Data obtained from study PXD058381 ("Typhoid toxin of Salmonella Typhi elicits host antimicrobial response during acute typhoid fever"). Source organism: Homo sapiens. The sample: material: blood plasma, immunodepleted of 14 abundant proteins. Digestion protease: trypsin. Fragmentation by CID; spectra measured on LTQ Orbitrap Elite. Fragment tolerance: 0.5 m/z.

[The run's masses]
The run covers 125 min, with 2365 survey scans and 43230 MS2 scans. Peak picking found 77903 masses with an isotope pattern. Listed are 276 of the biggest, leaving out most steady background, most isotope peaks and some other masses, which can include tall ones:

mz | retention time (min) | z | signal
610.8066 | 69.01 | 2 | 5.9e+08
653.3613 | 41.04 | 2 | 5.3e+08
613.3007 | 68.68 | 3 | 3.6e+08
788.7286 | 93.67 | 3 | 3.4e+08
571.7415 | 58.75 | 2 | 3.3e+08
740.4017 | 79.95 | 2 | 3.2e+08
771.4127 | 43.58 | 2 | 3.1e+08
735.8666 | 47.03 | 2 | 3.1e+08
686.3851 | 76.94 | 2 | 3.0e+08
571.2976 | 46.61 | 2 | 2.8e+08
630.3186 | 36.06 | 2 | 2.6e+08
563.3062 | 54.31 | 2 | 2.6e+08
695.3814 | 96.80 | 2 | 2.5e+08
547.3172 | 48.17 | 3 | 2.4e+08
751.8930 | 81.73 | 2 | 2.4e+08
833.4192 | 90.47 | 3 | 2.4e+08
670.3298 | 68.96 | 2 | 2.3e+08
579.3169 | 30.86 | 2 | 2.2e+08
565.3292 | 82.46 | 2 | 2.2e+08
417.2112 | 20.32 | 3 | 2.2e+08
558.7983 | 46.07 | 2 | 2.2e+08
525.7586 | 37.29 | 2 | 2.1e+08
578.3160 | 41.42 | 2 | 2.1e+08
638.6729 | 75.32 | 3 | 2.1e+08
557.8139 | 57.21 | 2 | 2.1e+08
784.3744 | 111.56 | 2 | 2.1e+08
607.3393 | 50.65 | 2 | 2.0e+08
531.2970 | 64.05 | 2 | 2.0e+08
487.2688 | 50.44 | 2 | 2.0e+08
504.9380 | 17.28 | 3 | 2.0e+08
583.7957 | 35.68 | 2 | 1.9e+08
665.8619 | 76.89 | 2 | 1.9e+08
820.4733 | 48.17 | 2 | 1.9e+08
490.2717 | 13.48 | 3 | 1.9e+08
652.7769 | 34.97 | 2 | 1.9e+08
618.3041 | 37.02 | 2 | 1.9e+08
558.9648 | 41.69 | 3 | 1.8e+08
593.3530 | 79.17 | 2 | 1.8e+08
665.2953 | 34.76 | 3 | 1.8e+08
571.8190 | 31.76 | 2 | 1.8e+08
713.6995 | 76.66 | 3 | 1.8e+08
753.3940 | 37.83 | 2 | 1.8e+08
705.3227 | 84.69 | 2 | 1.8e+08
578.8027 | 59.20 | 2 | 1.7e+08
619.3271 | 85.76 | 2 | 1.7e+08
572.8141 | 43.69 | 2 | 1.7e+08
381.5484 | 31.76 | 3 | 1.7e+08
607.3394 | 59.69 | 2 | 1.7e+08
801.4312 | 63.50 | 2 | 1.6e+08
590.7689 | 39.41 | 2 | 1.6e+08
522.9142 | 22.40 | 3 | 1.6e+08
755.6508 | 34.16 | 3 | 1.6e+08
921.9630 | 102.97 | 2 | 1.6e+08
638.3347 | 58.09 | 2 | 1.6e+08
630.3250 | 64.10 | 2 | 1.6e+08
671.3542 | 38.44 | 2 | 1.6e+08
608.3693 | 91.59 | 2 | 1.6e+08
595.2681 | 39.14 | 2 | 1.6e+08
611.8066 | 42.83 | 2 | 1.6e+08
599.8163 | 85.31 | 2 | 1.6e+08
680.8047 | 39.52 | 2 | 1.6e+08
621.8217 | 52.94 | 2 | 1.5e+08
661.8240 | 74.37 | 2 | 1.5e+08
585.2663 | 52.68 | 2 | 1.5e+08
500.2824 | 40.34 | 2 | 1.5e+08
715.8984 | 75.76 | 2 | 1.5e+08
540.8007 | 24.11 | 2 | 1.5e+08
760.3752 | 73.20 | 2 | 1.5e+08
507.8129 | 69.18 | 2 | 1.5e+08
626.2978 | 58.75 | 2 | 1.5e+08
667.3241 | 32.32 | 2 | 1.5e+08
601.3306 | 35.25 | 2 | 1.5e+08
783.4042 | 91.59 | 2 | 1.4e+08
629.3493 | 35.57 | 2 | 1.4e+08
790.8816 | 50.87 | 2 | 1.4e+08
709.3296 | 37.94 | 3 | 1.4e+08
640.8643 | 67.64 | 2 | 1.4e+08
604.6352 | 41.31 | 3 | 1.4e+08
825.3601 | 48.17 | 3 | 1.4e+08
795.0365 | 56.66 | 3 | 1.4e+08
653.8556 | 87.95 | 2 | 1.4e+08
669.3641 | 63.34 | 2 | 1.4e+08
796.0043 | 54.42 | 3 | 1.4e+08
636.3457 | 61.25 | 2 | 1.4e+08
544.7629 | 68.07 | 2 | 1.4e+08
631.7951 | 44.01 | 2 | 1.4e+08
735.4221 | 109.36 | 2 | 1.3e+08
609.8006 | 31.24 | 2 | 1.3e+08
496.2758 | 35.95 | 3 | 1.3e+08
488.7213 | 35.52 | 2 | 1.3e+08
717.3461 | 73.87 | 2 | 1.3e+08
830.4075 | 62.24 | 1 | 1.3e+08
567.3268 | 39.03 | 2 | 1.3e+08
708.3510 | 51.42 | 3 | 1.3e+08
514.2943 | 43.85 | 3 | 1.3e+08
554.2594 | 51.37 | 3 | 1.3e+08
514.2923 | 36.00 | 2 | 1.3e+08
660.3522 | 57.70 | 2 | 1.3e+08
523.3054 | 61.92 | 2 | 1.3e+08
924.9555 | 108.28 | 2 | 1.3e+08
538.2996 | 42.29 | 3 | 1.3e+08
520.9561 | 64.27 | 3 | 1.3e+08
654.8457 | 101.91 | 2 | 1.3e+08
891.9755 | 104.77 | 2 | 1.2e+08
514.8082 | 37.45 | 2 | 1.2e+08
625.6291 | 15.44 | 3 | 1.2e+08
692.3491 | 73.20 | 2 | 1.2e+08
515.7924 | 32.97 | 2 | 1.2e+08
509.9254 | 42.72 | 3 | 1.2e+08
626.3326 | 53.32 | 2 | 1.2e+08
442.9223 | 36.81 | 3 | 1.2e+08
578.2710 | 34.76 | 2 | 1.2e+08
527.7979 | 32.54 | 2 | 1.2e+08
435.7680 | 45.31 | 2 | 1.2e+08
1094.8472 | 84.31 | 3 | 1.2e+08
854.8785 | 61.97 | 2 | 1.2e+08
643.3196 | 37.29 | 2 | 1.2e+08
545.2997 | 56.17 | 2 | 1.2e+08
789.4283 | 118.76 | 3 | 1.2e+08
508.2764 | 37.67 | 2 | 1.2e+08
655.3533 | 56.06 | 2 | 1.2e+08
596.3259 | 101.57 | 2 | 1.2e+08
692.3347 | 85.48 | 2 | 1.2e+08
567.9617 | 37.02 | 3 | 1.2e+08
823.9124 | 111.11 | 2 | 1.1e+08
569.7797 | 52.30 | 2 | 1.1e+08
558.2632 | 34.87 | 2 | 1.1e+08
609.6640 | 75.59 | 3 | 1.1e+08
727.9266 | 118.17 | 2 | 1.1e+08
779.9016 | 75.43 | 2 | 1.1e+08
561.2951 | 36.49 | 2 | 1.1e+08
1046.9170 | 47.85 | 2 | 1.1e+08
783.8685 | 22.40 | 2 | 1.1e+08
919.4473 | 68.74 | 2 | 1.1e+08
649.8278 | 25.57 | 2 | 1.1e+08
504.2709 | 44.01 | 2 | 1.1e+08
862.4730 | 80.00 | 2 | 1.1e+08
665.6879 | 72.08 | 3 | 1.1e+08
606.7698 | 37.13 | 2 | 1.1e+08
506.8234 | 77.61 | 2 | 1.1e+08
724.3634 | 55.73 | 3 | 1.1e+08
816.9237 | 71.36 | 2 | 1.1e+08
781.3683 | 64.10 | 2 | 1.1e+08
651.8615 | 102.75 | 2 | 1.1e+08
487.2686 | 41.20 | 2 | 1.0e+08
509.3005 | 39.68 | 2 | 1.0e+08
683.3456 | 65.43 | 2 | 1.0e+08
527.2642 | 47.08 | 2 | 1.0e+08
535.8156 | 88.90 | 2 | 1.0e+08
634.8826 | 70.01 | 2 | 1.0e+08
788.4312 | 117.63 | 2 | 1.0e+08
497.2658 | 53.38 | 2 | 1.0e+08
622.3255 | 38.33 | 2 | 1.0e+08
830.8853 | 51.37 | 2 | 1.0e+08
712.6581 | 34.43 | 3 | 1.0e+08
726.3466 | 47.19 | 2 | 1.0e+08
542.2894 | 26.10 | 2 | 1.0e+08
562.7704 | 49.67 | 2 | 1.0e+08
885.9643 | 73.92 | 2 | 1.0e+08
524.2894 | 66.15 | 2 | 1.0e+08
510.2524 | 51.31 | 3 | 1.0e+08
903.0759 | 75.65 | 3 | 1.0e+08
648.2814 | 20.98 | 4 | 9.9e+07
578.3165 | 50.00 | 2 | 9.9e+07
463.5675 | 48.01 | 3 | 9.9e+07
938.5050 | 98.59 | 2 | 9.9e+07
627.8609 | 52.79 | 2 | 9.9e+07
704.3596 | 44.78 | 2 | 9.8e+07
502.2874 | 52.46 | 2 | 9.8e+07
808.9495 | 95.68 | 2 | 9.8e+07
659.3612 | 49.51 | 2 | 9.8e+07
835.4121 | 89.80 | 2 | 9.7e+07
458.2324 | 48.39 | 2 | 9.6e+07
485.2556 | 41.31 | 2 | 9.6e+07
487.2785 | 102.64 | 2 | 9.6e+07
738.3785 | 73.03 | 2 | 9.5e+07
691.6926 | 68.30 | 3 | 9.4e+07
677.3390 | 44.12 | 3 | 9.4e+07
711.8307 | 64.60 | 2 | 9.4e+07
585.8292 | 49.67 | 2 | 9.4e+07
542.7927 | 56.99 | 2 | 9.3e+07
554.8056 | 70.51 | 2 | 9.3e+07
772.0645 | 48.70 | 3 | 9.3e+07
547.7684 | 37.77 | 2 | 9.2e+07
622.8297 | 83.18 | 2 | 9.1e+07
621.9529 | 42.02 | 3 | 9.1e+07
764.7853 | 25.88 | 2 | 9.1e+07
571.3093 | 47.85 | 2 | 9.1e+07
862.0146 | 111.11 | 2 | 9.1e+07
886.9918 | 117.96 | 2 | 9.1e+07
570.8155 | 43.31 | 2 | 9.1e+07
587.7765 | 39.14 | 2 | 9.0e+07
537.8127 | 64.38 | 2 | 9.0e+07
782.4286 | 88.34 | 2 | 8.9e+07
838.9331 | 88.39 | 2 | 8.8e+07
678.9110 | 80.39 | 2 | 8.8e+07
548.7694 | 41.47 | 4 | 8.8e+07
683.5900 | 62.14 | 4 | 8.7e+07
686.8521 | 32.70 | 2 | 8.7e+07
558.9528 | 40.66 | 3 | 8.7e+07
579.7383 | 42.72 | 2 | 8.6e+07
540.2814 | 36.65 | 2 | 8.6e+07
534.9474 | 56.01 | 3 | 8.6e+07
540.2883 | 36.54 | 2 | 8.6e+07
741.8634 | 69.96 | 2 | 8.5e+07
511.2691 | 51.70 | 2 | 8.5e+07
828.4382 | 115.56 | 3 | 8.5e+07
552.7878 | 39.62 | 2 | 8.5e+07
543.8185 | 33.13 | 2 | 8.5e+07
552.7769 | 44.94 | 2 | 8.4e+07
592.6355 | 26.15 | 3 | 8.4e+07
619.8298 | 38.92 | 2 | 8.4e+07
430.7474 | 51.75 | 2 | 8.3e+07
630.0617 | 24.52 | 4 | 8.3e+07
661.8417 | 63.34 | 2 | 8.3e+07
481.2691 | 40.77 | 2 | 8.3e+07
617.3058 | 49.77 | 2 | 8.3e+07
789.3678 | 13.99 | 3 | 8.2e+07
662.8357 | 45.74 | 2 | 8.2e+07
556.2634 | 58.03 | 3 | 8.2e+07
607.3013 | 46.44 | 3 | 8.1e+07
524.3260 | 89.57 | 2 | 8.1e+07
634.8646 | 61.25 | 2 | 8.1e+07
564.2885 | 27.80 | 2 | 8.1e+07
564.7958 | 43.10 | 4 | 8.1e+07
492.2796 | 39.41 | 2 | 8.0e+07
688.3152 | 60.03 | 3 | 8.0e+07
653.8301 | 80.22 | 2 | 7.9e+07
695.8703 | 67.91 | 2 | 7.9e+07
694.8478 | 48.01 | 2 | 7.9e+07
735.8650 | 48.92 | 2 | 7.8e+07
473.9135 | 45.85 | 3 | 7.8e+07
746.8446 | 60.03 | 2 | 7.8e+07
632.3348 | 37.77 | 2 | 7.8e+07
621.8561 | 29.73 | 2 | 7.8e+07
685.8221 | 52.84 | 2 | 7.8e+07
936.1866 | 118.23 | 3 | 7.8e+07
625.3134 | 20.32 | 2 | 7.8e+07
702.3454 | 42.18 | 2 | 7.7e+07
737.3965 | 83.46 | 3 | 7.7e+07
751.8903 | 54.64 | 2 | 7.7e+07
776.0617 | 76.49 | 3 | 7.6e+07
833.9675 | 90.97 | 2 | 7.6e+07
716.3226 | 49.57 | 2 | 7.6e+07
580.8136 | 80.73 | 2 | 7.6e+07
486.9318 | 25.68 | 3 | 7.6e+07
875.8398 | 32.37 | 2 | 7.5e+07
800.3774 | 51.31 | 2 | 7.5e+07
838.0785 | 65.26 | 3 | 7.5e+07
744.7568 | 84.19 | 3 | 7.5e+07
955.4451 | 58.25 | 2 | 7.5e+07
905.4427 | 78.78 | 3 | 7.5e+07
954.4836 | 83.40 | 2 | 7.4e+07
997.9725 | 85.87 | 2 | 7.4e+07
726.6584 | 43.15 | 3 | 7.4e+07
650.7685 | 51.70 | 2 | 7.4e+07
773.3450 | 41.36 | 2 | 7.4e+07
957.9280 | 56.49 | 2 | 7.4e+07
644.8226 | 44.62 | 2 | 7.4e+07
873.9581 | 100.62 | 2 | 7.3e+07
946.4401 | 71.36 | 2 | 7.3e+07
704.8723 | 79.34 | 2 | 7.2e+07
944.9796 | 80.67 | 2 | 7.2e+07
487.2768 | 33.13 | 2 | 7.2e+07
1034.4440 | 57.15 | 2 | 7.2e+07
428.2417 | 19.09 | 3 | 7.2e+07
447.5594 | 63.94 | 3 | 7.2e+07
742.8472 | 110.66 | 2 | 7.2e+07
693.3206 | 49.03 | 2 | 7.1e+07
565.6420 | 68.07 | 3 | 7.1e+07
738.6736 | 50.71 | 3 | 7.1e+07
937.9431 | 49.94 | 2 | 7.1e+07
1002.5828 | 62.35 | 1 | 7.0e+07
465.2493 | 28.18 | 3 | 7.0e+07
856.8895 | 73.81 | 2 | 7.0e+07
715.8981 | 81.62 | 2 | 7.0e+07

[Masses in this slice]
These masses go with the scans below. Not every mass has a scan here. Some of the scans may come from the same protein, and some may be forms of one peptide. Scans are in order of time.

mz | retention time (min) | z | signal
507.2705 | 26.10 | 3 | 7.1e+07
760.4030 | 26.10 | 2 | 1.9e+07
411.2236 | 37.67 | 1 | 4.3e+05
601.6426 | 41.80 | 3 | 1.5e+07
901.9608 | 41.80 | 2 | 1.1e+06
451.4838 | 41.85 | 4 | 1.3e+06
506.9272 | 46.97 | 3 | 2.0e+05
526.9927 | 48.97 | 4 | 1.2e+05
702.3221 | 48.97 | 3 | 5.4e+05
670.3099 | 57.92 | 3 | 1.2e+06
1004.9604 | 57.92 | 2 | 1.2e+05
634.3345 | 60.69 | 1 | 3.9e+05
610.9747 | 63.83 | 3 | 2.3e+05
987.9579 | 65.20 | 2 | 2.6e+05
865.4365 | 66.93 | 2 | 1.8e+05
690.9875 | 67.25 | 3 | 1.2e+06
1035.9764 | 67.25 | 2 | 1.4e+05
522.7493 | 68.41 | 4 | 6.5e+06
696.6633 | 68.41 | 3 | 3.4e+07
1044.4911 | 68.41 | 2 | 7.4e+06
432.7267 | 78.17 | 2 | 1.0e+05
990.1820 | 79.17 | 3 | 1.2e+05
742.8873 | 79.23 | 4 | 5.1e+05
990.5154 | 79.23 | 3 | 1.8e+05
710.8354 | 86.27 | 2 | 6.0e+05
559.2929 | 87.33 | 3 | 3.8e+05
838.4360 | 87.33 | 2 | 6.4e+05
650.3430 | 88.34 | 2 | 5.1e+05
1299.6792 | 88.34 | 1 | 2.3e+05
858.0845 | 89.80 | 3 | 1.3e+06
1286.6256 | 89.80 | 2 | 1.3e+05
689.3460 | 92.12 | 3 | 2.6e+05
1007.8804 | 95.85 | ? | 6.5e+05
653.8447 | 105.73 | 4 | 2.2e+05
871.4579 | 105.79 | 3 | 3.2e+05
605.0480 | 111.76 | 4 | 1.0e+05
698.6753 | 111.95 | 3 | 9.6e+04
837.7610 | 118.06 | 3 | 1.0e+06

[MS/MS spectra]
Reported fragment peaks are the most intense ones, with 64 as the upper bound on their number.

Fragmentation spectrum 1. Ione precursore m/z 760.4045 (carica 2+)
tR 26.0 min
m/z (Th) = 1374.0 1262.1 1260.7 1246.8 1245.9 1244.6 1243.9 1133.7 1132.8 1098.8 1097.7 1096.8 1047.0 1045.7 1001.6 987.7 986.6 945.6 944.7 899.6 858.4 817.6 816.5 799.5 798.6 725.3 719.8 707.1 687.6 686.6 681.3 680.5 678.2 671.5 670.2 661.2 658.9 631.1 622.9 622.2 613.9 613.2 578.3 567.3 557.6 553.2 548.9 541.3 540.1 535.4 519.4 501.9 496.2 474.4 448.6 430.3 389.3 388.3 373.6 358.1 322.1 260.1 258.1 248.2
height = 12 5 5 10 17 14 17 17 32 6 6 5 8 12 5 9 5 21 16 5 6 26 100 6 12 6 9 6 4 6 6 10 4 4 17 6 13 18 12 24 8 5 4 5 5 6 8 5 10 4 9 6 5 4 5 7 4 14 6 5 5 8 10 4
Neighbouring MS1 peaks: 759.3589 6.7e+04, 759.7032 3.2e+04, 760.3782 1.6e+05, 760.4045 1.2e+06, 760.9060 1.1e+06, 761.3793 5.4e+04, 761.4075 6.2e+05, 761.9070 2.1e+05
Annotated peaks: 519.4 (y4), 719.8 (y6), 816.5 (y7), 944.7 (y8), 1045.7 (y9), 1132.8 (y10), 1260.7 (y11), 631.1 (y11++), 680.5 (y12++), 260.1 (b2), 1001.6 (b9), 1245.9 (b11), 1374.0 (b12), 258.1 (y2-NH3), 798.6 (y7-H2O), 1243.9 (y11-NH3), 622.2 (y11-H2O++), 686.6 (b6-H2O), 388.3 (b3 or y3), 817.6 (y7 isotope), 1133.7 (y10 isotope), 1246.8 (b11 isotope)
Best candidate: C[Carbamidomethyl]VQSTKPSLMIQK
Confidence in the match: 99%
From: Apolipoprotein B-100 (APOB, P04114)

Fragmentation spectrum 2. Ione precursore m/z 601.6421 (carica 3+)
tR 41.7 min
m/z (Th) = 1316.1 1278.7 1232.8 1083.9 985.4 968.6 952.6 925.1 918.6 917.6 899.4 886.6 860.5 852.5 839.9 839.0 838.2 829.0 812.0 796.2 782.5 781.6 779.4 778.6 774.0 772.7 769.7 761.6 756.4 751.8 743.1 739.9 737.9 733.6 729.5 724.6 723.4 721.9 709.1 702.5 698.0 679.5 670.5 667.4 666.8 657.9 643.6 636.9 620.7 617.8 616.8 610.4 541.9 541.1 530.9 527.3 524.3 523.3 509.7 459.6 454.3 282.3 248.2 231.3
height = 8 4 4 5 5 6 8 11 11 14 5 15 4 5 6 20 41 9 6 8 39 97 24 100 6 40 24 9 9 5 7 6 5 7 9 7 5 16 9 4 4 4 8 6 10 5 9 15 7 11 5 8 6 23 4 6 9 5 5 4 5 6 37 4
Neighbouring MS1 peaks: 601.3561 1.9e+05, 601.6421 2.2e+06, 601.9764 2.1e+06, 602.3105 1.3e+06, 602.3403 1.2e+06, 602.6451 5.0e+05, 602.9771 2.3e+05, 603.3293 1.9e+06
Annotated peaks: 248.2 (y2), 523.3 (y4), 610.4 (y5), 723.4 (y6), 860.5 (y7), 917.6 (y8), 459.6 (y8++), 1232.8 (y11), 616.8 (y11++), 666.8 (y12++), 781.6 (y14++), 838.2 (y15++), 886.6 (b8), 541.1 (b10++), 778.6 (b14++), 231.3 (y2-NH3), 721.9 (y13-H2O++), 772.7 (y14-H2O++), 454.3 (b4-H2O), 769.7 (b14-H2O++), 829.0 (b15++ or y15-H2O++)
Best candidate: KITEVALMGHLSC[Carbamidomethyl]DTK
Confidence in the match: 99%
From: Apolipoprotein B-100 (APOB, P04114)

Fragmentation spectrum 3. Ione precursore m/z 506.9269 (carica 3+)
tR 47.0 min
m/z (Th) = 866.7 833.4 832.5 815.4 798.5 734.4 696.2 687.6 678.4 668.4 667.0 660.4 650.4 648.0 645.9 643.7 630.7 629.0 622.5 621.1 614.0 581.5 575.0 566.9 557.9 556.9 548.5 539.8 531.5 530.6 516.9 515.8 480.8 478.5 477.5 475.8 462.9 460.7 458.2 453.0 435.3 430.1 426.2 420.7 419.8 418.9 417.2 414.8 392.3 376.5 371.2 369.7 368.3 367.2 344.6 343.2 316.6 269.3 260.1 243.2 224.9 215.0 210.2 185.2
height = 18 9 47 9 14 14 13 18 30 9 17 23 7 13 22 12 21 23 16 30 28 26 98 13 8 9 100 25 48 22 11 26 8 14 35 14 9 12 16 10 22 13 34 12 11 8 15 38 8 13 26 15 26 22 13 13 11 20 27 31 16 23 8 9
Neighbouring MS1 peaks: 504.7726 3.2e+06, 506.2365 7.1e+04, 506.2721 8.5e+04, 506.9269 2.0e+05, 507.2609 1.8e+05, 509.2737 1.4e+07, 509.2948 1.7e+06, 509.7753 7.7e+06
Annotated peaks: 368.3 (y6++), 832.5 (y7), 480.8 (y8++), 531.5 (y9++), 575.0 (y10++), 243.2 (b2), 371.2 (b3), 458.2 (b4), 343.2 (a3), 833.4 (y7 isotope)
Best candidate: C[Pyro-carbamidomethyl]VQSTKPSLM[Oxidation]IQK
Confidence in the match: 50%
Other candidates: other (prob. 50%)
From: Apolipoprotein B-100 (APOB, P04114), if the peptide is right

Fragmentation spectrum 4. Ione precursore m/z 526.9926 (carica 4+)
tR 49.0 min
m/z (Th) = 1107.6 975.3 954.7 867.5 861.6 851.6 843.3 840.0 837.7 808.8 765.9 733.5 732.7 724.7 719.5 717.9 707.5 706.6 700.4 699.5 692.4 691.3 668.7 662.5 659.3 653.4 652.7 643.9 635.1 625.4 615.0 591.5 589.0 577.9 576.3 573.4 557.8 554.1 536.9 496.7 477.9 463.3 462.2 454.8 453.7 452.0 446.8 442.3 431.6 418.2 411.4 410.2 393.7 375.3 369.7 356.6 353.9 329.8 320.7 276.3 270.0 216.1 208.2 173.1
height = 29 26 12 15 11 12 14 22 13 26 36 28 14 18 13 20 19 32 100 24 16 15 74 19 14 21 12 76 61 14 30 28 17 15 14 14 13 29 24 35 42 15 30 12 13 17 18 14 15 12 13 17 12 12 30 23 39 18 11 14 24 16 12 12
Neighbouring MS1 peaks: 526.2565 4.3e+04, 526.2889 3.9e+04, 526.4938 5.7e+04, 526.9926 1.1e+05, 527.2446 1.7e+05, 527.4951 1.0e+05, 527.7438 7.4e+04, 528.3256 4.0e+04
Annotated peaks: 276.3 (y2), 375.3 (y3), 462.2 (y4), 706.6 (y6), 353.9 (y6++), 496.7 (y9++), 625.4 (b5), 643.9 (b11++), 700.4 (b12++), 765.9 (b13++), 635.1 (b11-H2O++), 707.5 (y6 isotope)
Best candidate: DDKHEQDM[Oxidation]VN[Deamidated]GIMLSVEK
Confidence in the match: 85%
Other candidates: other (prob. 15%)
From: Apolipoprotein B-100 (APOB, P04114)

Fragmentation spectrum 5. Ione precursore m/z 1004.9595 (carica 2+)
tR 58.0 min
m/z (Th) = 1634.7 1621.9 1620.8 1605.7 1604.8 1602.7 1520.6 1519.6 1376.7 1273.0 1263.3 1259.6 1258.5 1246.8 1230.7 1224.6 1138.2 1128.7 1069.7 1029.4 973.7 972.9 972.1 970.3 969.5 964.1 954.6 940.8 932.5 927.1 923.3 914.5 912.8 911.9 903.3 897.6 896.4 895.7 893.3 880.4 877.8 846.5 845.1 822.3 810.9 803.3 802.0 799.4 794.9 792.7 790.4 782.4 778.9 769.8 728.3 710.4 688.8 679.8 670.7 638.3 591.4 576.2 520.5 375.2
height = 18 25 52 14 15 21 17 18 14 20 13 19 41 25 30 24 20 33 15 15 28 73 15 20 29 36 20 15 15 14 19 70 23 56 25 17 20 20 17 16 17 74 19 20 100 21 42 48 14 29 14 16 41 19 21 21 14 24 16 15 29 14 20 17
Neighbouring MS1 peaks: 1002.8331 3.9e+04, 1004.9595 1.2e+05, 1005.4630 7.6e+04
Annotated peaks: 375.2 (y4), 591.4 (y6), 728.3 (y7), 799.4 (y8), 914.5 (y9), 1128.7 (y11), 638.3 (y12++), 1376.7 (y13), 1620.8 (y15), 810.9 (y15++), 911.9 (y17++), 1634.7 (b15), 710.4 (y7-H2O), 782.4 (y8-NH3), 896.4 (y9-H2O), 802.0 (y15-H2O++), 846.5 (y16++ or b16++), 1621.9 (y15 isotope)
Best candidate: SVMAPFTM[Oxidation]TIDAHTN[Deamidated]GNGK
Confidence in the match: 95%
From: Apolipoprotein B-100 (APOB, P04114)

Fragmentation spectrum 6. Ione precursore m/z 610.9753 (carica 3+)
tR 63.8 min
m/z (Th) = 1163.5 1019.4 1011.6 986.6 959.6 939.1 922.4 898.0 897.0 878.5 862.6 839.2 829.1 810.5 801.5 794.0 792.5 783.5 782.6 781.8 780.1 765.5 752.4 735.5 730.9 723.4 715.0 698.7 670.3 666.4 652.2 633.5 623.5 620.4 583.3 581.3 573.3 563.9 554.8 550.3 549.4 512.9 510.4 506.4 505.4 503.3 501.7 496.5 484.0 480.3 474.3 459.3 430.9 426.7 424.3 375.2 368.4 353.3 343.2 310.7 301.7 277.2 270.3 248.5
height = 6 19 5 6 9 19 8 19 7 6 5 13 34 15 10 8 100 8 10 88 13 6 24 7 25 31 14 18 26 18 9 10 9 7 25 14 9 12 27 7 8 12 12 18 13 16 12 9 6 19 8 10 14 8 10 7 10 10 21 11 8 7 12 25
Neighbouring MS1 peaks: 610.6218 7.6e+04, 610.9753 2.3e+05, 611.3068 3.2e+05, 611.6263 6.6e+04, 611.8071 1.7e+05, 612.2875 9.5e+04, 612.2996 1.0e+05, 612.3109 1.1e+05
Compared with scan 2, the neutral mass is about 28.00 Da heavier. Recurring here: scan 2's y6, y8++, y12++ and y14++. Shifted by that mass, divided by the ion's charge: that scan's b10++ to 554.8, b14++ to 792.5.
Annotated peaks: 723.4 (y6), 430.9 (y7++), 459.3 (y8++), 666.4 (y12++), 730.9 (y13++), 781.8 (y14++), 270.3 (b2), 670.3 (b6), 554.8 (b10++), 792.5 (b14++), 829.1 (y15-H2O++), 765.5 (b7-H2O), 343.2 (a3), 581.3 (y10++ or b5-H2O)
Best candidate: [Formyl]-KITEVALMGHLSC[Carbamidomethyl]DTK
Confidence in the match: 75%
Other candidates: K[Formyl]ITEVALMGHLSC[Carbamidomethyl]DTK (prob. 10%); other (prob. 15%)
The fragments leave the site open.
From: Apolipoprotein B-100 (APOB, P04114)

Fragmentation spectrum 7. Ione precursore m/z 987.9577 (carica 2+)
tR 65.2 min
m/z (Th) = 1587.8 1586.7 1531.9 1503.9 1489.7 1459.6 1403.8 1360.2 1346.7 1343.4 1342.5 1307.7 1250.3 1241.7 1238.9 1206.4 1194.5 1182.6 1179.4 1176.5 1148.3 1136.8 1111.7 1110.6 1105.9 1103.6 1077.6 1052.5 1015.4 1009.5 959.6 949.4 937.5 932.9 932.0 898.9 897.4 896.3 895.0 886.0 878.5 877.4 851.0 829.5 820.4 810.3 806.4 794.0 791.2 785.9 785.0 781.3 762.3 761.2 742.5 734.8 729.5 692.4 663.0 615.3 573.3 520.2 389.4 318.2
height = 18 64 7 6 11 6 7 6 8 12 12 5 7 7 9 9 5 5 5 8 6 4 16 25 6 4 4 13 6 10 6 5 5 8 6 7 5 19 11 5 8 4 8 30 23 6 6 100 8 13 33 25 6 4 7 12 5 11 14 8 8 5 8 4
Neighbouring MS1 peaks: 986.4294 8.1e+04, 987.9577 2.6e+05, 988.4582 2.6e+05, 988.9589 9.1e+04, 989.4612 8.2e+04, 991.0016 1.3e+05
Annotated peaks: 573.3 (y6), 781.3 (y8), 896.3 (y9), 1009.5 (y10), 1110.6 (y11), 1241.7 (y12), 1342.5 (y13), 1489.7 (y14), 1586.7 (y15), 794.0 (y15++), 829.5 (y16++), 895.0 (y17++), 318.2 (b3), 1194.5 (b11), 1503.9 (b14), 692.4 (y7-H2O), 878.5 (y9-H2O), 663.0 (y13-H2O++), 785.0 (y15-H2O++), 820.4 (y16-H2O++), 615.3 (b6-H2O), 1176.5 (b11-H2O), 897.4 (y9 isotope), 1111.7 (y11 isotope), 1343.4 (y13 isotope), 1587.8 (y15 isotope)
Best candidate: SVMAPFTMTIDAHTNGN[Ammonia-loss]GK
Confidence in the match: 45%
Other candidates: SVMAPFTMTIDAHTN[Ammonia-loss]GNGK (prob. 30%); other (prob. 25%)
The fragments leave the site open.
From: Apolipoprotein B-100 (APOB, P04114), if the peptide is right

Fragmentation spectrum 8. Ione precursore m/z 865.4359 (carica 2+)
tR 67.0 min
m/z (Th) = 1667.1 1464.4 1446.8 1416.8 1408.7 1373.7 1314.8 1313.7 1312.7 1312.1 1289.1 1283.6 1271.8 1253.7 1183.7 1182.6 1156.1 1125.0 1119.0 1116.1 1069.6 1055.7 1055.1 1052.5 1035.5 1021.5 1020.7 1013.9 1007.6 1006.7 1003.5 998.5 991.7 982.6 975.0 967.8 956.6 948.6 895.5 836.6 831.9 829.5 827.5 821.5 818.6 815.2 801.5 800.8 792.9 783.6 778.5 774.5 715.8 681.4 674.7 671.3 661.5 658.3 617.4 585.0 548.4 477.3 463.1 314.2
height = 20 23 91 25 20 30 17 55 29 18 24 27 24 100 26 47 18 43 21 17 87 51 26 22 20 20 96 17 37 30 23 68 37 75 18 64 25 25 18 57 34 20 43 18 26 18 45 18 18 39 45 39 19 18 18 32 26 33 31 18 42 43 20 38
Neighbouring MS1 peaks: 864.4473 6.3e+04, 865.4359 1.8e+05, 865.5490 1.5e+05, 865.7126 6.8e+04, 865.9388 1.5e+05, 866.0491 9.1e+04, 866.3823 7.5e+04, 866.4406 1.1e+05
Annotated peaks: 774.5 (y6), 982.6 (y8), 1069.6 (y9), 1182.6 (y10), 1253.7 (y11), 1416.8 (y12), 314.2 (b3), 477.3 (b4), 548.4 (b5), 661.5 (b6), 956.6 (b9), 1055.7 (b10), 1283.6 (b12), 1446.8 (b13), 1052.5 (y9-NH3), 1183.7 (y10 isotope)
Best candidate: [Formyl]-ATLYALSHAVNNYHK
Confidence in the match: 80%
Other candidates: other (prob. 20%)
From: Apolipoprotein B-100 (APOB, P04114), if the peptide is right

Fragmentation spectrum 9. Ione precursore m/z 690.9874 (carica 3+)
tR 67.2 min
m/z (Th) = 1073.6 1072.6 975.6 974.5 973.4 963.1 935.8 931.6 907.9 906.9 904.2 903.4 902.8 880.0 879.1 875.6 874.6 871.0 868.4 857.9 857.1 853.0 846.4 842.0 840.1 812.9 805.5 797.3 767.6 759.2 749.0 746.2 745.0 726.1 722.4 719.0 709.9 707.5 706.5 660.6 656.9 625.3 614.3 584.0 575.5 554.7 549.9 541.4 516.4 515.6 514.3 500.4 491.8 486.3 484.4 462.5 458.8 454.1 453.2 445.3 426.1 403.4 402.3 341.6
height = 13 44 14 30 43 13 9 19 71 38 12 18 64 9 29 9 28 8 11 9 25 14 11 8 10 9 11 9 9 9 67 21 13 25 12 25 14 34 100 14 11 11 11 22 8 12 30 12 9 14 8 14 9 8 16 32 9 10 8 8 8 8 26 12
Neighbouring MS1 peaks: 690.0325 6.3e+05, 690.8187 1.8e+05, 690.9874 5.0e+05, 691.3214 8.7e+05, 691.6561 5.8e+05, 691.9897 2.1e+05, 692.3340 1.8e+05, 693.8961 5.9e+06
Against scan 4, the neutral mass is about 34.00 Da lighter. Shared peaks include that scan's b5, y4 and y6. Shifted by that mass, divided by the ion's charge: scan 4's b13++ to 749.0.
Annotated peaks: 462.5 (y4), 575.5 (y5), 706.5 (y6), 973.4 (y9), 1072.6 (y10), 857.1 (y15++), 625.3 (b5), 868.4 (b7), 500.4 (b8++), 549.9 (b9++), 749.0 (b13++), 805.5 (b14++), 963.1 (b17++), 707.5 (y6 isotope), 974.5 (y9 isotope), 1073.6 (y10 isotope)
Best candidate: DDKHEQDMVN[Ammonia-loss]GIMLSVEK
Confidence in the match: 65%
Other candidates: DDKHEQ[Ammonia-loss]DMVNGIMLSVEK (prob. 5%); other (prob. 30%)
The fragments leave the site open.
From: Apolipoprotein B-100 (APOB, P04114), if the peptide is right

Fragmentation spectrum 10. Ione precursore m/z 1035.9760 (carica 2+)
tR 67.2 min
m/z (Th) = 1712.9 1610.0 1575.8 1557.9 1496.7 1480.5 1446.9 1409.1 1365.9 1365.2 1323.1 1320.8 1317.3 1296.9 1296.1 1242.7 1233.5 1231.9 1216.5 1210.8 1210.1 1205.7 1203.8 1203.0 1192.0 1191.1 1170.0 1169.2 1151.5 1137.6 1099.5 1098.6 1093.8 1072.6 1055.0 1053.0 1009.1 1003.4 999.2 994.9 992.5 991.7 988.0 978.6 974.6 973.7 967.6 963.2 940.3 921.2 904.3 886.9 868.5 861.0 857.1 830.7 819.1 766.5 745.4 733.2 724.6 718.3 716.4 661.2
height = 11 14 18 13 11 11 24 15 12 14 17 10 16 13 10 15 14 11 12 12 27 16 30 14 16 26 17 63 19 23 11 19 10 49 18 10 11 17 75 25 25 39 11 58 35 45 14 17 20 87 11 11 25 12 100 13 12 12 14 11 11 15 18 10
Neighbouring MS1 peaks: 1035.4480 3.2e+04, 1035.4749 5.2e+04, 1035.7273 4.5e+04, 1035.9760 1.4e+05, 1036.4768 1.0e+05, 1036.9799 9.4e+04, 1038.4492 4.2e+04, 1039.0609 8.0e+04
Annotated peaks: 973.7 (y9), 1072.6 (y10), 1203.8 (y11), 1446.9 (y13), 1575.8 (y14), 1712.9 (y15), 857.1 (y15++), 921.2 (y16++), 978.6 (y17++), 868.5 (b7), 999.2 (b8), 1098.6 (b9), 1365.9 (b12), 1496.7 (b13), 1610.0 (b14), 1557.9 (y14-H2O), 974.6 (y9 isotope), 1099.5 (b9 isotope)
Best candidate: DDKHEQDMVN[Ammonia-loss]GIMLSVEK
Confidence in the match: 70%
Other candidates: other (prob. 30%)
From: Apolipoprotein B-100 (APOB, P04114), if the peptide is right

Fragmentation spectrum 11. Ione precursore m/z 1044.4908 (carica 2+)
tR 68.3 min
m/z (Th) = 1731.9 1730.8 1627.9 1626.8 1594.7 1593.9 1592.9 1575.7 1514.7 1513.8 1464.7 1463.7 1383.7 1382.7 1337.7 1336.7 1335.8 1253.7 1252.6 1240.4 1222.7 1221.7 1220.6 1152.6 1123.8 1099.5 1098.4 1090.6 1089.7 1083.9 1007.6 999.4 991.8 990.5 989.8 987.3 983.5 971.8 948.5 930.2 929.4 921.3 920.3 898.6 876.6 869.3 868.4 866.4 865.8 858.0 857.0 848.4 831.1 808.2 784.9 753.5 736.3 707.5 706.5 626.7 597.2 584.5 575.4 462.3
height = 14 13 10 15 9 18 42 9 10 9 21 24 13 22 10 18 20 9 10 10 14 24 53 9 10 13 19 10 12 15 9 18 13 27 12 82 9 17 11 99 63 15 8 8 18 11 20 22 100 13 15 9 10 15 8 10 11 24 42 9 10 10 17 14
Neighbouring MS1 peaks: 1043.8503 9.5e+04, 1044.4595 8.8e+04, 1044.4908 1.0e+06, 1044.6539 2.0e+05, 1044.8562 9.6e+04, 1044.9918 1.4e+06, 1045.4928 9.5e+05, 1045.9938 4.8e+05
Annotated peaks: 462.3 (y4), 575.4 (y5), 706.5 (y6), 876.6 (y8), 990.5 (y9), 1089.7 (y10), 1220.6 (y11), 1335.8 (y12), 1463.7 (y13), 1592.9 (y14), 865.8 (y15++), 929.4 (y16++), 987.3 (y17++), 753.5 (b6), 868.4 (b7), 999.4 (b8), 1098.4 (b9), 1382.7 (b12), 1513.8 (b13), 1626.8 (b14), 736.3 (b6-NH3), 1252.6 (b11-NH3), 597.2 (a5), 707.5 (y6 isotope), 869.3 (b7 isotope), 1090.6 (y10 isotope), 1099.5 (b9 isotope), 1221.7 (y11 isotope), 1253.7 (b11-NH3 isotope), 1336.7 (y12 isotope), 1383.7 (b12 isotope), 1464.7 (y13 isotope), 1514.7 (b13 isotope), 1593.9 (y14 isotope), 1627.9 (b14 isotope)
Best candidate: DDKHEQDMVNGIMLSVEK
Confidence in the match: 99%
From: Apolipoprotein B-100 (APOB, P04114)

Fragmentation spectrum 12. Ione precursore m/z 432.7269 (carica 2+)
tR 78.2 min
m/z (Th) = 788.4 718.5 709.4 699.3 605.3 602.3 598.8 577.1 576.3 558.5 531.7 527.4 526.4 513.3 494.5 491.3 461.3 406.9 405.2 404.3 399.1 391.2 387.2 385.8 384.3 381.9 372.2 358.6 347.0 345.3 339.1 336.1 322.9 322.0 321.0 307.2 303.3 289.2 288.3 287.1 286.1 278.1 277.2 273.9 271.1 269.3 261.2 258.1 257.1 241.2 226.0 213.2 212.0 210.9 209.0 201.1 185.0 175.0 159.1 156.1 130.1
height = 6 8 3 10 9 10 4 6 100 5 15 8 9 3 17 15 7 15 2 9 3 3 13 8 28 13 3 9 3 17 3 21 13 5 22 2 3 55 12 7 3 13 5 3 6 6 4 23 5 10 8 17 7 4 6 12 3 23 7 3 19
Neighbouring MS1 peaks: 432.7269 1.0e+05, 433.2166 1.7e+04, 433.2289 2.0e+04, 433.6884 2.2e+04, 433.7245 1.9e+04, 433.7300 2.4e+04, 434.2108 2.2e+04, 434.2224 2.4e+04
Annotated peaks: 461.3 (y4), 576.3 (y5), 345.3 (y6++), 289.2 (b2), 404.3 (b3), 491.3 (b4), 605.3 (b5), 718.5 (b6), 261.2 (a2), 405.2 (b3 isotope)
Best candidate: [Formyl]-FLDSNIK
Confidence in the match: 80%
Other candidates: other (prob. 20%)
From: Apolipoprotein B-100 (APOB, P04114), if the peptide is right

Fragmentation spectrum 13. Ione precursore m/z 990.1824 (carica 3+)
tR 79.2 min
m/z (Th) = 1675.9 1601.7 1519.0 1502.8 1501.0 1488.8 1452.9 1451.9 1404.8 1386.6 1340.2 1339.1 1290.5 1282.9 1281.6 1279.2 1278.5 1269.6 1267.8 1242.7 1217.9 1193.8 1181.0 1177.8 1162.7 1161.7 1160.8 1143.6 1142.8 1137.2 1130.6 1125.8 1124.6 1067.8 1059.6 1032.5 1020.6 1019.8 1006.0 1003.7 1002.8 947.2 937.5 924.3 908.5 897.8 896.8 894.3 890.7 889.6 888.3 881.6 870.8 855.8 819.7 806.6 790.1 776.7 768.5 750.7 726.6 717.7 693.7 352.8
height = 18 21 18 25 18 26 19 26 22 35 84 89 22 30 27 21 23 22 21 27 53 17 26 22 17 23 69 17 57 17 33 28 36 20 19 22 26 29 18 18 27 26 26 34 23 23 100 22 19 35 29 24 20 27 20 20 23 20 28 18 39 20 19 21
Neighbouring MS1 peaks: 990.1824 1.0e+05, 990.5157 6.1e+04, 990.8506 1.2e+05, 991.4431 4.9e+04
Annotated peaks: 768.5 (y6), 881.6 (y7), 1267.8 (y10), 1451.9 (y12), 726.6 (y12++), 896.8 (y15++), 947.2 (y16++), 1032.5 (y18++), 1067.8 (y19++), 1124.6 (y20++), 1181.0 (y21++), 1019.8 (b11), 1177.8 (b13), 1290.5 (b25++), 889.6 (b10-NH3), 693.7 (b15-H2O++), 1339.1 (b26-H2O++), 1160.8 (b23-H2O++ or b13-NH3), 890.7 (b10-NH3 isotope), 1452.9 (y12 isotope)
Best candidate: QAAGSGHLLALGTPENPSWLSLHLQDQK
Confidence in the match: 90%
From: Sex hormone-binding globulin (SHBG, P04278)

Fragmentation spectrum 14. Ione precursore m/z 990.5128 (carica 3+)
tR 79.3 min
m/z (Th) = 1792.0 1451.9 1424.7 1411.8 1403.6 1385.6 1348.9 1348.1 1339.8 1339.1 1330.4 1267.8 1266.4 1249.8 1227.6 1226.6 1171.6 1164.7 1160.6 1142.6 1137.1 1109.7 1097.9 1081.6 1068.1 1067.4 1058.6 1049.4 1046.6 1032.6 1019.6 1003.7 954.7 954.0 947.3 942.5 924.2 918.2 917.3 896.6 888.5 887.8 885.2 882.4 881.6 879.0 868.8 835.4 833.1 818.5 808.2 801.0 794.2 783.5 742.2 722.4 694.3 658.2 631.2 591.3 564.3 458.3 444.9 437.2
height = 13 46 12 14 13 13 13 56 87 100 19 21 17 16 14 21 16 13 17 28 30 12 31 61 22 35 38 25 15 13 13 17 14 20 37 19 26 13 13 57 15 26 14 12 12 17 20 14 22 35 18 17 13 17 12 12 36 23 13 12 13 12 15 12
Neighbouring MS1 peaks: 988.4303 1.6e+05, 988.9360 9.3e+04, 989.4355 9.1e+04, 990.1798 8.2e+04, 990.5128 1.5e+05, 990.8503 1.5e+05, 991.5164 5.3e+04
Annotated peaks: 631.2 (y5), 881.6 (y7), 1081.6 (y9), 1267.8 (y10), 1451.9 (y12), 783.5 (y13++), 1792.0 (y15), 896.6 (y15++), 947.3 (y16++), 1067.4 (y19++), 1385.6 (y26++), 924.2 (y26+++), 722.4 (b8), 835.4 (b9), 1019.6 (b11), 808.2 (b17++), 1348.1 (b26++), 591.3 (b7-H2O), 888.5 (b10-H2O), 1058.6 (b12-H2O or y19-H2O++), 1411.8 (b27++ or y27-H2O++)
Best candidate: QAAGSGHLLALGTPENPSWLSLHLQDQK selected as M+1
Confidence in the match: 50%
Other candidates: QAAGSGHLLALGTPEN[Deamidated]PSWLSLHLQDQK (prob. 25%); other (prob. 25%)
Either deamidation, or the instrument picked a heavier isotope.
From: Sex hormone-binding globulin (SHBG, P04278), if the peptide is right

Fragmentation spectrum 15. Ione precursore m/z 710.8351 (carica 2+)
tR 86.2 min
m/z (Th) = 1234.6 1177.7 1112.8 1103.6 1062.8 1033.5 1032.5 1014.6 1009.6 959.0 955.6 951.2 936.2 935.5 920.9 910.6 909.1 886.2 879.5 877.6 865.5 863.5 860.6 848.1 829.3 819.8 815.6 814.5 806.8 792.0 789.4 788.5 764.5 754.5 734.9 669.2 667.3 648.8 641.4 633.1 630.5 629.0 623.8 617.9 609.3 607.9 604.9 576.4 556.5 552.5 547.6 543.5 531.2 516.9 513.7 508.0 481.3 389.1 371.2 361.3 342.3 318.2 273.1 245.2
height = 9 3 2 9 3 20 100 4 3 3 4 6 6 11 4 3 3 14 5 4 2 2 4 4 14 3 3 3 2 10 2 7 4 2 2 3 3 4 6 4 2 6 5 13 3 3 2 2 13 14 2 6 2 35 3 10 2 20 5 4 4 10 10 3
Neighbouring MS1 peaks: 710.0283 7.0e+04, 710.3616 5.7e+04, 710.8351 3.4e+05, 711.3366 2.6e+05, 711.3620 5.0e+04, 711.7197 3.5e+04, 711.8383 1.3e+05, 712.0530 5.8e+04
Compared with scan 5, this peptide measures about 588.25 Da lighter. Moved by the same mass, divided by the ion's charge: that scan's y13 to 788.5 (y7 here), y15 to 1032.5 (y9 here), y15++ to 516.9 (y9++ here), y17++ to 617.9 (y11++ here).
Annotated peaks: 342.3 (y3), 556.5 (y5), 788.5 (y7), 935.5 (y8), 1032.5 (y9), 516.9 (y9++), 1103.6 (y10), 552.5 (y10++), 1234.6 (y11), 617.9 (y11++), 318.2 (b3), 389.1 (b4), 865.5 (b8), 1014.6 (y9-H2O), 508.0 (y9-H2O++), 371.2 (b4-H2O), 361.3 (a4), 789.4 (y7 isotope), 1033.5 (y9 isotope)
Best candidate: SVMAPFTMTIDAH
Confidence in the match: 99%
From: Apolipoprotein B-100 (APOB, P04114)

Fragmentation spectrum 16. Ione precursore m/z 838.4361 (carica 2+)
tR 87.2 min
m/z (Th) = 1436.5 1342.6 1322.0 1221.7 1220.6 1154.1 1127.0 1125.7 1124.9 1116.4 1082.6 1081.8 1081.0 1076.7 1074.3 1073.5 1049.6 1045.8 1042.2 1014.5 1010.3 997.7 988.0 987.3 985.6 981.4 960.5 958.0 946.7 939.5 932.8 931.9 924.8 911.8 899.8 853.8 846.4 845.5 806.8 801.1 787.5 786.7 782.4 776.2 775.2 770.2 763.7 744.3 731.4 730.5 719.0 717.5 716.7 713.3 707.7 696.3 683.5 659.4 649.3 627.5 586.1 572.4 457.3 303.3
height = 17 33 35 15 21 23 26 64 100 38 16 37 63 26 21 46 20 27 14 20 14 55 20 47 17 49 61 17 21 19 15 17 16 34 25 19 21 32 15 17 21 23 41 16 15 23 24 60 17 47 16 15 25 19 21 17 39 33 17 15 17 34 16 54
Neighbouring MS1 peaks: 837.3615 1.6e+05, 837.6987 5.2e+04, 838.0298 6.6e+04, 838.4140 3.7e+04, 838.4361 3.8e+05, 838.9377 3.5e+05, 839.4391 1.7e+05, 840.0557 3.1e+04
Annotated peaks: 303.3 (y2), 572.4 (y5), 659.4 (y6), 730.5 (y7), 845.5 (y8), 960.5 (y9), 1073.5 (y10), 1220.6 (y11), 782.4 (y14++), 946.7 (b8), 457.3 (y4-H2O), 1076.7 (a10), 731.4 (y7 isotope), 846.4 (y8 isotope), 1221.7 (y11 isotope)
Best candidate: LLQTFLDDASPGDKR
Confidence in the match: 99%
From: Apolipoprotein B-100 (APOB, P04114)

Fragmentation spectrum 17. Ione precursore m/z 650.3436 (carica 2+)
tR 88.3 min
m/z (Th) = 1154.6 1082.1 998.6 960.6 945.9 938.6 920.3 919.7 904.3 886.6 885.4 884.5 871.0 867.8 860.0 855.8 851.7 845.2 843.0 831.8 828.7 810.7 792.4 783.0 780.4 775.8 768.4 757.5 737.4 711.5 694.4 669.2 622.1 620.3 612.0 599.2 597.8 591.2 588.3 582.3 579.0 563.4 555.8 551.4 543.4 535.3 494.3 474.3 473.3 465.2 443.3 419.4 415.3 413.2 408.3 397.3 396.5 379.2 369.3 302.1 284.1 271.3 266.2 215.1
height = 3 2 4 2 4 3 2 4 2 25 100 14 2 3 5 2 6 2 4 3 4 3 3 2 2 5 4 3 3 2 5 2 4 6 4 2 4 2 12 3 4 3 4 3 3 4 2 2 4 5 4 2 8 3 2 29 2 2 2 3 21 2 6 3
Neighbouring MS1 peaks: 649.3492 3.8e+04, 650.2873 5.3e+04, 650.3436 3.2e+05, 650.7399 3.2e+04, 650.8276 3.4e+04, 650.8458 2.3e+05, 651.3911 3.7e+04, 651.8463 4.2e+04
Annotated peaks: 473.3 (y5), 588.3 (y6), 885.4 (y9), 443.3 (y9++), 998.6 (y10), 543.4 (y11++), 215.1 (b2), 302.1 (b3), 415.3 (b4), 284.1 (b3-H2O), 397.3 (b4-H2O), 494.3 (b5-H2O), 694.4 (b7-H2O), 886.6 (y9 isotope)
Best candidate: [Formyl]-SVSLPSLDPASAK
Confidence in the match: 85%
Other candidates: other (prob. 15%)
From: Apolipoprotein B-100 (APOB, P04114)

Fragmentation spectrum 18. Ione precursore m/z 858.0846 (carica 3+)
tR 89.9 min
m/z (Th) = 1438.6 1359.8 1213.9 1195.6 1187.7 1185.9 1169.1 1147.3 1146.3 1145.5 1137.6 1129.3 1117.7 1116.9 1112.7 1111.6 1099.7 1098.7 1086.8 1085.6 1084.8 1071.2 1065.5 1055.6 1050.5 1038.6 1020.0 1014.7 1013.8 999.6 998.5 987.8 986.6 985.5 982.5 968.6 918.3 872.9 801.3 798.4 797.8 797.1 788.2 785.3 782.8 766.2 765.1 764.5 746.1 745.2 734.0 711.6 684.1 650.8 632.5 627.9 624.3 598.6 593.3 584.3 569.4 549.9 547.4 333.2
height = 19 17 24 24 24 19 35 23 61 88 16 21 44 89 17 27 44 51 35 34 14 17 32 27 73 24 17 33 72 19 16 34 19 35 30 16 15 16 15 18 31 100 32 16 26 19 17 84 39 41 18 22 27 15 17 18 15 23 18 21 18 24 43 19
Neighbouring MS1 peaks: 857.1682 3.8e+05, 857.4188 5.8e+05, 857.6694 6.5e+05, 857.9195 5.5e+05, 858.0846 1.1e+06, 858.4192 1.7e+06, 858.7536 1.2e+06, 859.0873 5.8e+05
Annotated peaks: 333.2 (y3), 547.4 (y5), 998.5 (y8), 1085.6 (y9), 650.8 (y11++), 1050.5 (y19++), 985.5 (b9), 1098.7 (b10), 549.9 (b10++), 593.3 (b11++), 1359.8 (b13), 788.2 (b15++), 1013.8 (b18++), 1213.9 (b22++), 1195.6 (y10-H2O), 968.6 (b9-NH3), 584.3 (b11-H2O++), 627.9 (b12-H2O++), 1111.6 (b20-H2O++), 1169.1 (b21-H2O++), 986.6 (b9 isotope), 1099.7 (b10 isotope)
Best candidate: [Formyl]-GMTRPLSTLISSSQSC[Carbamidomethyl]QYTLDAK
Confidence in the match: 85%
Other candidates: other (prob. 15%)
From: Apolipoprotein B-100 (APOB, P04114)

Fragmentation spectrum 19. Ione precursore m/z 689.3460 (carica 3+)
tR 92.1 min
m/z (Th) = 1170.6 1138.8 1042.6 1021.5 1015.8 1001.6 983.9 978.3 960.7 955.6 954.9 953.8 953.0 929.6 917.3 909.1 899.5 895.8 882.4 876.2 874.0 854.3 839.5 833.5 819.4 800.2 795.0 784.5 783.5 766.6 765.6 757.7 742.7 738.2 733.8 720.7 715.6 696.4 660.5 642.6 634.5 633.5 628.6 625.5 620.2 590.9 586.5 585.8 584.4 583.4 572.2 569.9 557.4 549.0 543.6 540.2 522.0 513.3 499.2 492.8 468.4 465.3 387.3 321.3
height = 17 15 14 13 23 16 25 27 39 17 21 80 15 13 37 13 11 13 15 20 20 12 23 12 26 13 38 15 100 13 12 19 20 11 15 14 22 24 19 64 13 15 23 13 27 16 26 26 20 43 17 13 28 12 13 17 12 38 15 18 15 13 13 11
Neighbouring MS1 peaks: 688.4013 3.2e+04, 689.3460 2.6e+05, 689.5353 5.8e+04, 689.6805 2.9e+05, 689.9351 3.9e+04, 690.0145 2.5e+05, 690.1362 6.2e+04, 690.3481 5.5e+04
Annotated peaks: 321.3 (y3), 468.4 (y4), 583.4 (y5), 696.4 (y6), 953.8 (y9), 929.6 (b8), 465.3 (b8++), 1042.6 (b9), 522.0 (b9++), 557.4 (b10++), 1170.6 (b11), 585.8 (b11++), 642.6 (b12++), 742.7 (b14++), 800.2 (b15++), 917.3 (b17++), 960.7 (b18++), 783.5 (y7 or y15++), 584.4 (y5 isotope), 954.9 (y9 isotope)
Best candidate: FDHTNSLNIAGLSLDFSSK
Confidence in the match: 99%
From: Apolipoprotein B-100 (APOB, P04114)

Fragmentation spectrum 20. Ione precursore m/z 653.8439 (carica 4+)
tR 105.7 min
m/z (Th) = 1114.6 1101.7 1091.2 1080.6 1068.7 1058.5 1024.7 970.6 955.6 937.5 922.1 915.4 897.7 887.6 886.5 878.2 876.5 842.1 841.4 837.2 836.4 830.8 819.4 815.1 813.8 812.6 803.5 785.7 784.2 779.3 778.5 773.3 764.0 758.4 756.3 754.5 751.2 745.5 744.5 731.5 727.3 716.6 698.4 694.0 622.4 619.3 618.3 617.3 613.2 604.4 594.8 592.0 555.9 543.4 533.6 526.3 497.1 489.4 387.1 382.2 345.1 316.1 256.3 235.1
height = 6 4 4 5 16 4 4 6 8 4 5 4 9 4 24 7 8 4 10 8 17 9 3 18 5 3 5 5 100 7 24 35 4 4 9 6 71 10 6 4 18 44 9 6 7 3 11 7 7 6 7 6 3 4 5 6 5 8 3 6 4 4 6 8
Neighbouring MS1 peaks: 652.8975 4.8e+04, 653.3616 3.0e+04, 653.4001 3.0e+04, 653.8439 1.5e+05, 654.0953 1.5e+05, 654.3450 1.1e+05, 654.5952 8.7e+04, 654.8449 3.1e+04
Annotated peaks: 744.5 (y6), 1101.7 (y9), 716.6 (y12++), 773.3 (y13++), 886.5 (y15++), 922.1 (y16++), 751.2 (y20+++), 784.2 (y21+++), 841.4 (b8), 955.6 (b9), 1068.7 (b10), 756.3 (b14++), 937.5 (b9-H2O), 235.1 (a2)
Best candidate: N[Deamidated]FVASHIANILNSEELDIQDLKK
Confidence in the match: 90%
From: Apolipoprotein B-100 (APOB, P04114)

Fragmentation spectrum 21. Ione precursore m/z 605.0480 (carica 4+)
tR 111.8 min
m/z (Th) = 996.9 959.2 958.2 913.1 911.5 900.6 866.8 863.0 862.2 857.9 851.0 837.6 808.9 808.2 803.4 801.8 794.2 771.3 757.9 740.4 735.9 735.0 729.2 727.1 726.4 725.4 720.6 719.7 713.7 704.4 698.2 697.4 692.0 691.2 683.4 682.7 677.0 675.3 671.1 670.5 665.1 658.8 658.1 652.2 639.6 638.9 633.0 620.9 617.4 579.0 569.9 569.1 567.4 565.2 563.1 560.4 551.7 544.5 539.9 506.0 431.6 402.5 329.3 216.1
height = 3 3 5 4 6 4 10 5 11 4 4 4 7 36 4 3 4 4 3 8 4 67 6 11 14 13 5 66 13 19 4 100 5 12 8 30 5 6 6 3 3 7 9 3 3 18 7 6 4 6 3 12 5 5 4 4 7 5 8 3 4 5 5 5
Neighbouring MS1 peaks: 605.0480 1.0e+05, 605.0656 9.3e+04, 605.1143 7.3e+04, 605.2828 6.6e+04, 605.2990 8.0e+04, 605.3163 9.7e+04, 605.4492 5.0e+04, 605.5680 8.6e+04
Annotated peaks: 567.4 (y5), 900.6 (y16++), 638.9 (y17+++), 682.7 (y18+++), 725.4 (y19+++), 617.4 (b6), 740.4 (b13++), 719.7 (y13++ or b20+++)
Best candidate: SGVQMNTNFFHESGLEAHVALK selected as M+1
Confidence in the match: 85%
Other candidates: other (prob. 15%)
From: Apolipoprotein B-100 (APOB, P04114)

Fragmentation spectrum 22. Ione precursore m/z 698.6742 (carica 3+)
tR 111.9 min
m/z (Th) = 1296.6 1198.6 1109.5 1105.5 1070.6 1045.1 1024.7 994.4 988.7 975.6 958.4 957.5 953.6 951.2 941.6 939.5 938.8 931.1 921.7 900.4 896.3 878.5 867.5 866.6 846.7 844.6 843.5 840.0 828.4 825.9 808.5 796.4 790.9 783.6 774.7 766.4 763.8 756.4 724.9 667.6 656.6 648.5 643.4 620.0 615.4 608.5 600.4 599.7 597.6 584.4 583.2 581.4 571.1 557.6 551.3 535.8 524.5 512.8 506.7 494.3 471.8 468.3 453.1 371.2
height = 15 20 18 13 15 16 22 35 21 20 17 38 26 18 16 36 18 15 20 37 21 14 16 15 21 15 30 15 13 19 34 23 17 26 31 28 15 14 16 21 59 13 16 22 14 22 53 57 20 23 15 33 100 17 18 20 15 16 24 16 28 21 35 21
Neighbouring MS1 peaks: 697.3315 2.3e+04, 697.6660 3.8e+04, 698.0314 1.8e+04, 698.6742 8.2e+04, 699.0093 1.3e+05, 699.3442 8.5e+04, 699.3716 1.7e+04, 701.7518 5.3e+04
Against scan 19, this peptide measures about 27.98 Da heavier. The peaks in common include that scan's y4 and y9. Shifted by that mass, divided by the ion's charge: scan 19's b8 to 957.5, b9 to 1070.6, b9++ to 535.8, b10++ to 571.1, b11 to 1198.6.
Annotated peaks: 468.3 (y4), 953.6 (y9), 1024.7 (y10), 643.4 (b5), 843.5 (b7), 957.5 (b8), 1070.6 (b9), 535.8 (b9++), 571.1 (b10++), 1198.6 (b11), 599.7 (b11++), 656.6 (b12++), 756.4 (b14++), 931.1 (b17++), 774.7 (y15-H2O++), 939.5 (b8-H2O), 783.6 (y15++ or y7), 878.5 (b16-H2O++ or y8-H2O), 844.6 (b7 isotope), 958.4 (b8 isotope)
Best candidate: [Formyl]-FDHTNSLNIAGLSLDFSSK
Confidence in the match: 70%
Other candidates: FDHTNS[Formyl]LNIAGLSLDFSSK (prob. 5%); other (prob. 25%)
The fragments leave the site open.
From: Apolipoprotein B-100 (APOB, P04114), if the peptide is right

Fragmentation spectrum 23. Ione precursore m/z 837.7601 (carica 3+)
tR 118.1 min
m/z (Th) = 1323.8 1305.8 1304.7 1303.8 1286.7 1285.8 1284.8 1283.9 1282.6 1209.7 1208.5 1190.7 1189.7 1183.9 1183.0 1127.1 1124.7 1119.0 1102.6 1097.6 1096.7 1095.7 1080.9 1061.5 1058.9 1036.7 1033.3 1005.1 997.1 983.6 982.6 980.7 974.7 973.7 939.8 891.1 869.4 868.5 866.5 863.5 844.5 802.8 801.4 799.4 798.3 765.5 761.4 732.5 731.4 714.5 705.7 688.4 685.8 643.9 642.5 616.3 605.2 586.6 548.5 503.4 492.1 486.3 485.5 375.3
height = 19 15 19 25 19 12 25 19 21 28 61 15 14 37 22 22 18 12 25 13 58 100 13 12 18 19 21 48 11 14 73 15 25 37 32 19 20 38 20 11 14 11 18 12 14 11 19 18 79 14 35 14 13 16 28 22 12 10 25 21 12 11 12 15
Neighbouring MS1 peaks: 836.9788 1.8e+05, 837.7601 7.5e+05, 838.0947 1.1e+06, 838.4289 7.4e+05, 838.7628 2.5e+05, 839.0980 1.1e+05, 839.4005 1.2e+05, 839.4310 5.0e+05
Annotated peaks: 375.3 (y3), 503.4 (y4), 731.4 (y6), 844.5 (y7), 973.7 (y8), 1102.6 (y9), 1189.7 (y10), 1303.8 (y11), 765.5 (y13++), 868.5 (b8), 982.6 (b9), 492.1 (b9++), 1095.7 (b10), 548.5 (b10++), 1208.5 (b11), 605.2 (b11++), 705.7 (b13++), 891.1 (b16++), 1005.1 (b18++), 714.5 (y6-NH3), 939.8 (b17-H2O++), 732.5 (y6 isotope), 869.4 (b8 isotope), 974.7 (y8 isotope), 983.6 (b9 isotope), 1096.7 (b10 isotope), 1209.7 (b11 isotope), 1304.7 (y11 isotope)
Best candidate: [Formyl]-NFVASHIANILNSEELDIQDLK
Confidence in the match: 25%
Other candidates: NFVAS[Formyl]HIANILNSEELDIQDLK (prob. 5%); other (prob. 70%)
The fragments leave the site open.
From: Apolipoprotein B-100 (APOB, P04114), if the peptide is right

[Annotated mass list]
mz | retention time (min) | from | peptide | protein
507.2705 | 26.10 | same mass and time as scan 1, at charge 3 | C[Carbamidomethyl]VQSTKPSLMIQK | APOB
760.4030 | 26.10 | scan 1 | C[Carbamidomethyl]VQSTKPSLMIQK | APOB
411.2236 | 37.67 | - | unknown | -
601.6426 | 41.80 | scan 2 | KITEVALMGHLSC[Carbamidomethyl]DTK | APOB
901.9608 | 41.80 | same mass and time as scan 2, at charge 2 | KITEVALMGHLSC[Carbamidomethyl]DTK | APOB
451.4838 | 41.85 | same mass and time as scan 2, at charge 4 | KITEVALMGHLSC[Carbamidomethyl]DTK | APOB
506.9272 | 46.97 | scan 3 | C[Pyro-carbamidomethyl]VQSTKPSLM[Oxidation]IQK (uncertain) | APOB, if the peptide is right
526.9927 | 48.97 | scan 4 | DDKHEQDM[Oxidation]VN[Deamidated]GIMLSVEK | APOB
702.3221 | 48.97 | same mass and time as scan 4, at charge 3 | DDKHEQDM[Oxidation]VN[Deamidated]GIMLSVEK | APOB
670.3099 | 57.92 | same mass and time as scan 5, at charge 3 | SVMAPFTM[Oxidation]TIDAHTN[Deamidated]GNGK | APOB
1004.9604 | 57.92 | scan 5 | SVMAPFTM[Oxidation]TIDAHTN[Deamidated]GNGK | APOB
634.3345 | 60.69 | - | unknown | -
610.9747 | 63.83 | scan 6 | [Formyl]-KITEVALMGHLSC[Carbamidomethyl]DTK (site uncertain) | APOB
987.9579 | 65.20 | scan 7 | SVMAPFTMTIDAHTNGN[Ammonia-loss]GK (only a guess) | APOB, if the peptide is right
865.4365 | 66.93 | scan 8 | [Formyl]-ATLYALSHAVNNYHK (uncertain) | APOB, if the peptide is right
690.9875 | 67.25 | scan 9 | DDKHEQDMVN[Ammonia-loss]GIMLSVEK (uncertain) | APOB, if the peptide is right
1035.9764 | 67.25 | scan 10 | DDKHEQDMVN[Ammonia-loss]GIMLSVEK (uncertain) | APOB, if the peptide is right
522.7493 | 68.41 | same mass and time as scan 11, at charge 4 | DDKHEQDMVNGIMLSVEK | APOB
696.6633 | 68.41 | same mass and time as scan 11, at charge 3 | DDKHEQDMVNGIMLSVEK | APOB
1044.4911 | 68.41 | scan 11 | DDKHEQDMVNGIMLSVEK | APOB
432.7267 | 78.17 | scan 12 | [Formyl]-FLDSNIK (uncertain) | APOB, if the peptide is right
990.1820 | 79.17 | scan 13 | QAAGSGHLLALGTPENPSWLSLHLQDQK | SHBG
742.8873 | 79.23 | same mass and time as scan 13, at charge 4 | QAAGSGHLLALGTPENPSWLSLHLQDQK | SHBG
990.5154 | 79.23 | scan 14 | QAAGSGHLLALGTPENPSWLSLHLQDQK selected as M+1 (only a guess) | SHBG, if the peptide is right
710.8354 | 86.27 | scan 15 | SVMAPFTMTIDAH | APOB
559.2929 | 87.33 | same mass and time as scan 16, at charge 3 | LLQTFLDDASPGDKR | APOB
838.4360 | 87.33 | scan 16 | LLQTFLDDASPGDKR | APOB
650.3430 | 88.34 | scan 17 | [Formyl]-SVSLPSLDPASAK | APOB
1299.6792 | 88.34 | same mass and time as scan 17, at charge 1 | [Formyl]-SVSLPSLDPASAK | APOB
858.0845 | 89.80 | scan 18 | [Formyl]-GMTRPLSTLISSSQSC[Carbamidomethyl]QYTLDAK | APOB
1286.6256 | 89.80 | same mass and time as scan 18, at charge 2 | [Formyl]-GMTRPLSTLISSSQSC[Carbamidomethyl]QYTLDAK | APOB
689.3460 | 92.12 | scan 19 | FDHTNSLNIAGLSLDFSSK | APOB
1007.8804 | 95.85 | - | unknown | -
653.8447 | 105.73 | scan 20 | N[Deamidated]FVASHIANILNSEELDIQDLKK | APOB
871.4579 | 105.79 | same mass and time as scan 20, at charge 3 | N[Deamidated]FVASHIANILNSEELDIQDLKK | APOB
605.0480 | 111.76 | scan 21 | SGVQMNTNFFHESGLEAHVALK selected as M+1 | APOB
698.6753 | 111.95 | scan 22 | [Formyl]-FDHTNSLNIAGLSLDFSSK (uncertain) | APOB, if the peptide is right
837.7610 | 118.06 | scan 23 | [Formyl]-NFVASHIANILNSEELDIQDLK (only a guess) | APOB, if the peptide is right

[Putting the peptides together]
- Scans 1, 2, 4, 5, 6, 11, 15, 16, 17, 18, 19, 20 and 21: 11 peptides of Apolipoprotein B-100 (APOB, P04114). These scans cover residues 230-252, 513-525, 544-558, 591-613, 642-654, 743-760, 897-918, 1100-1115, 1751-1769 and 1898-1916 of its 4563 residues. Scans 3, 7, 8, 9, 10, 12, 22 and 23 may belong here too.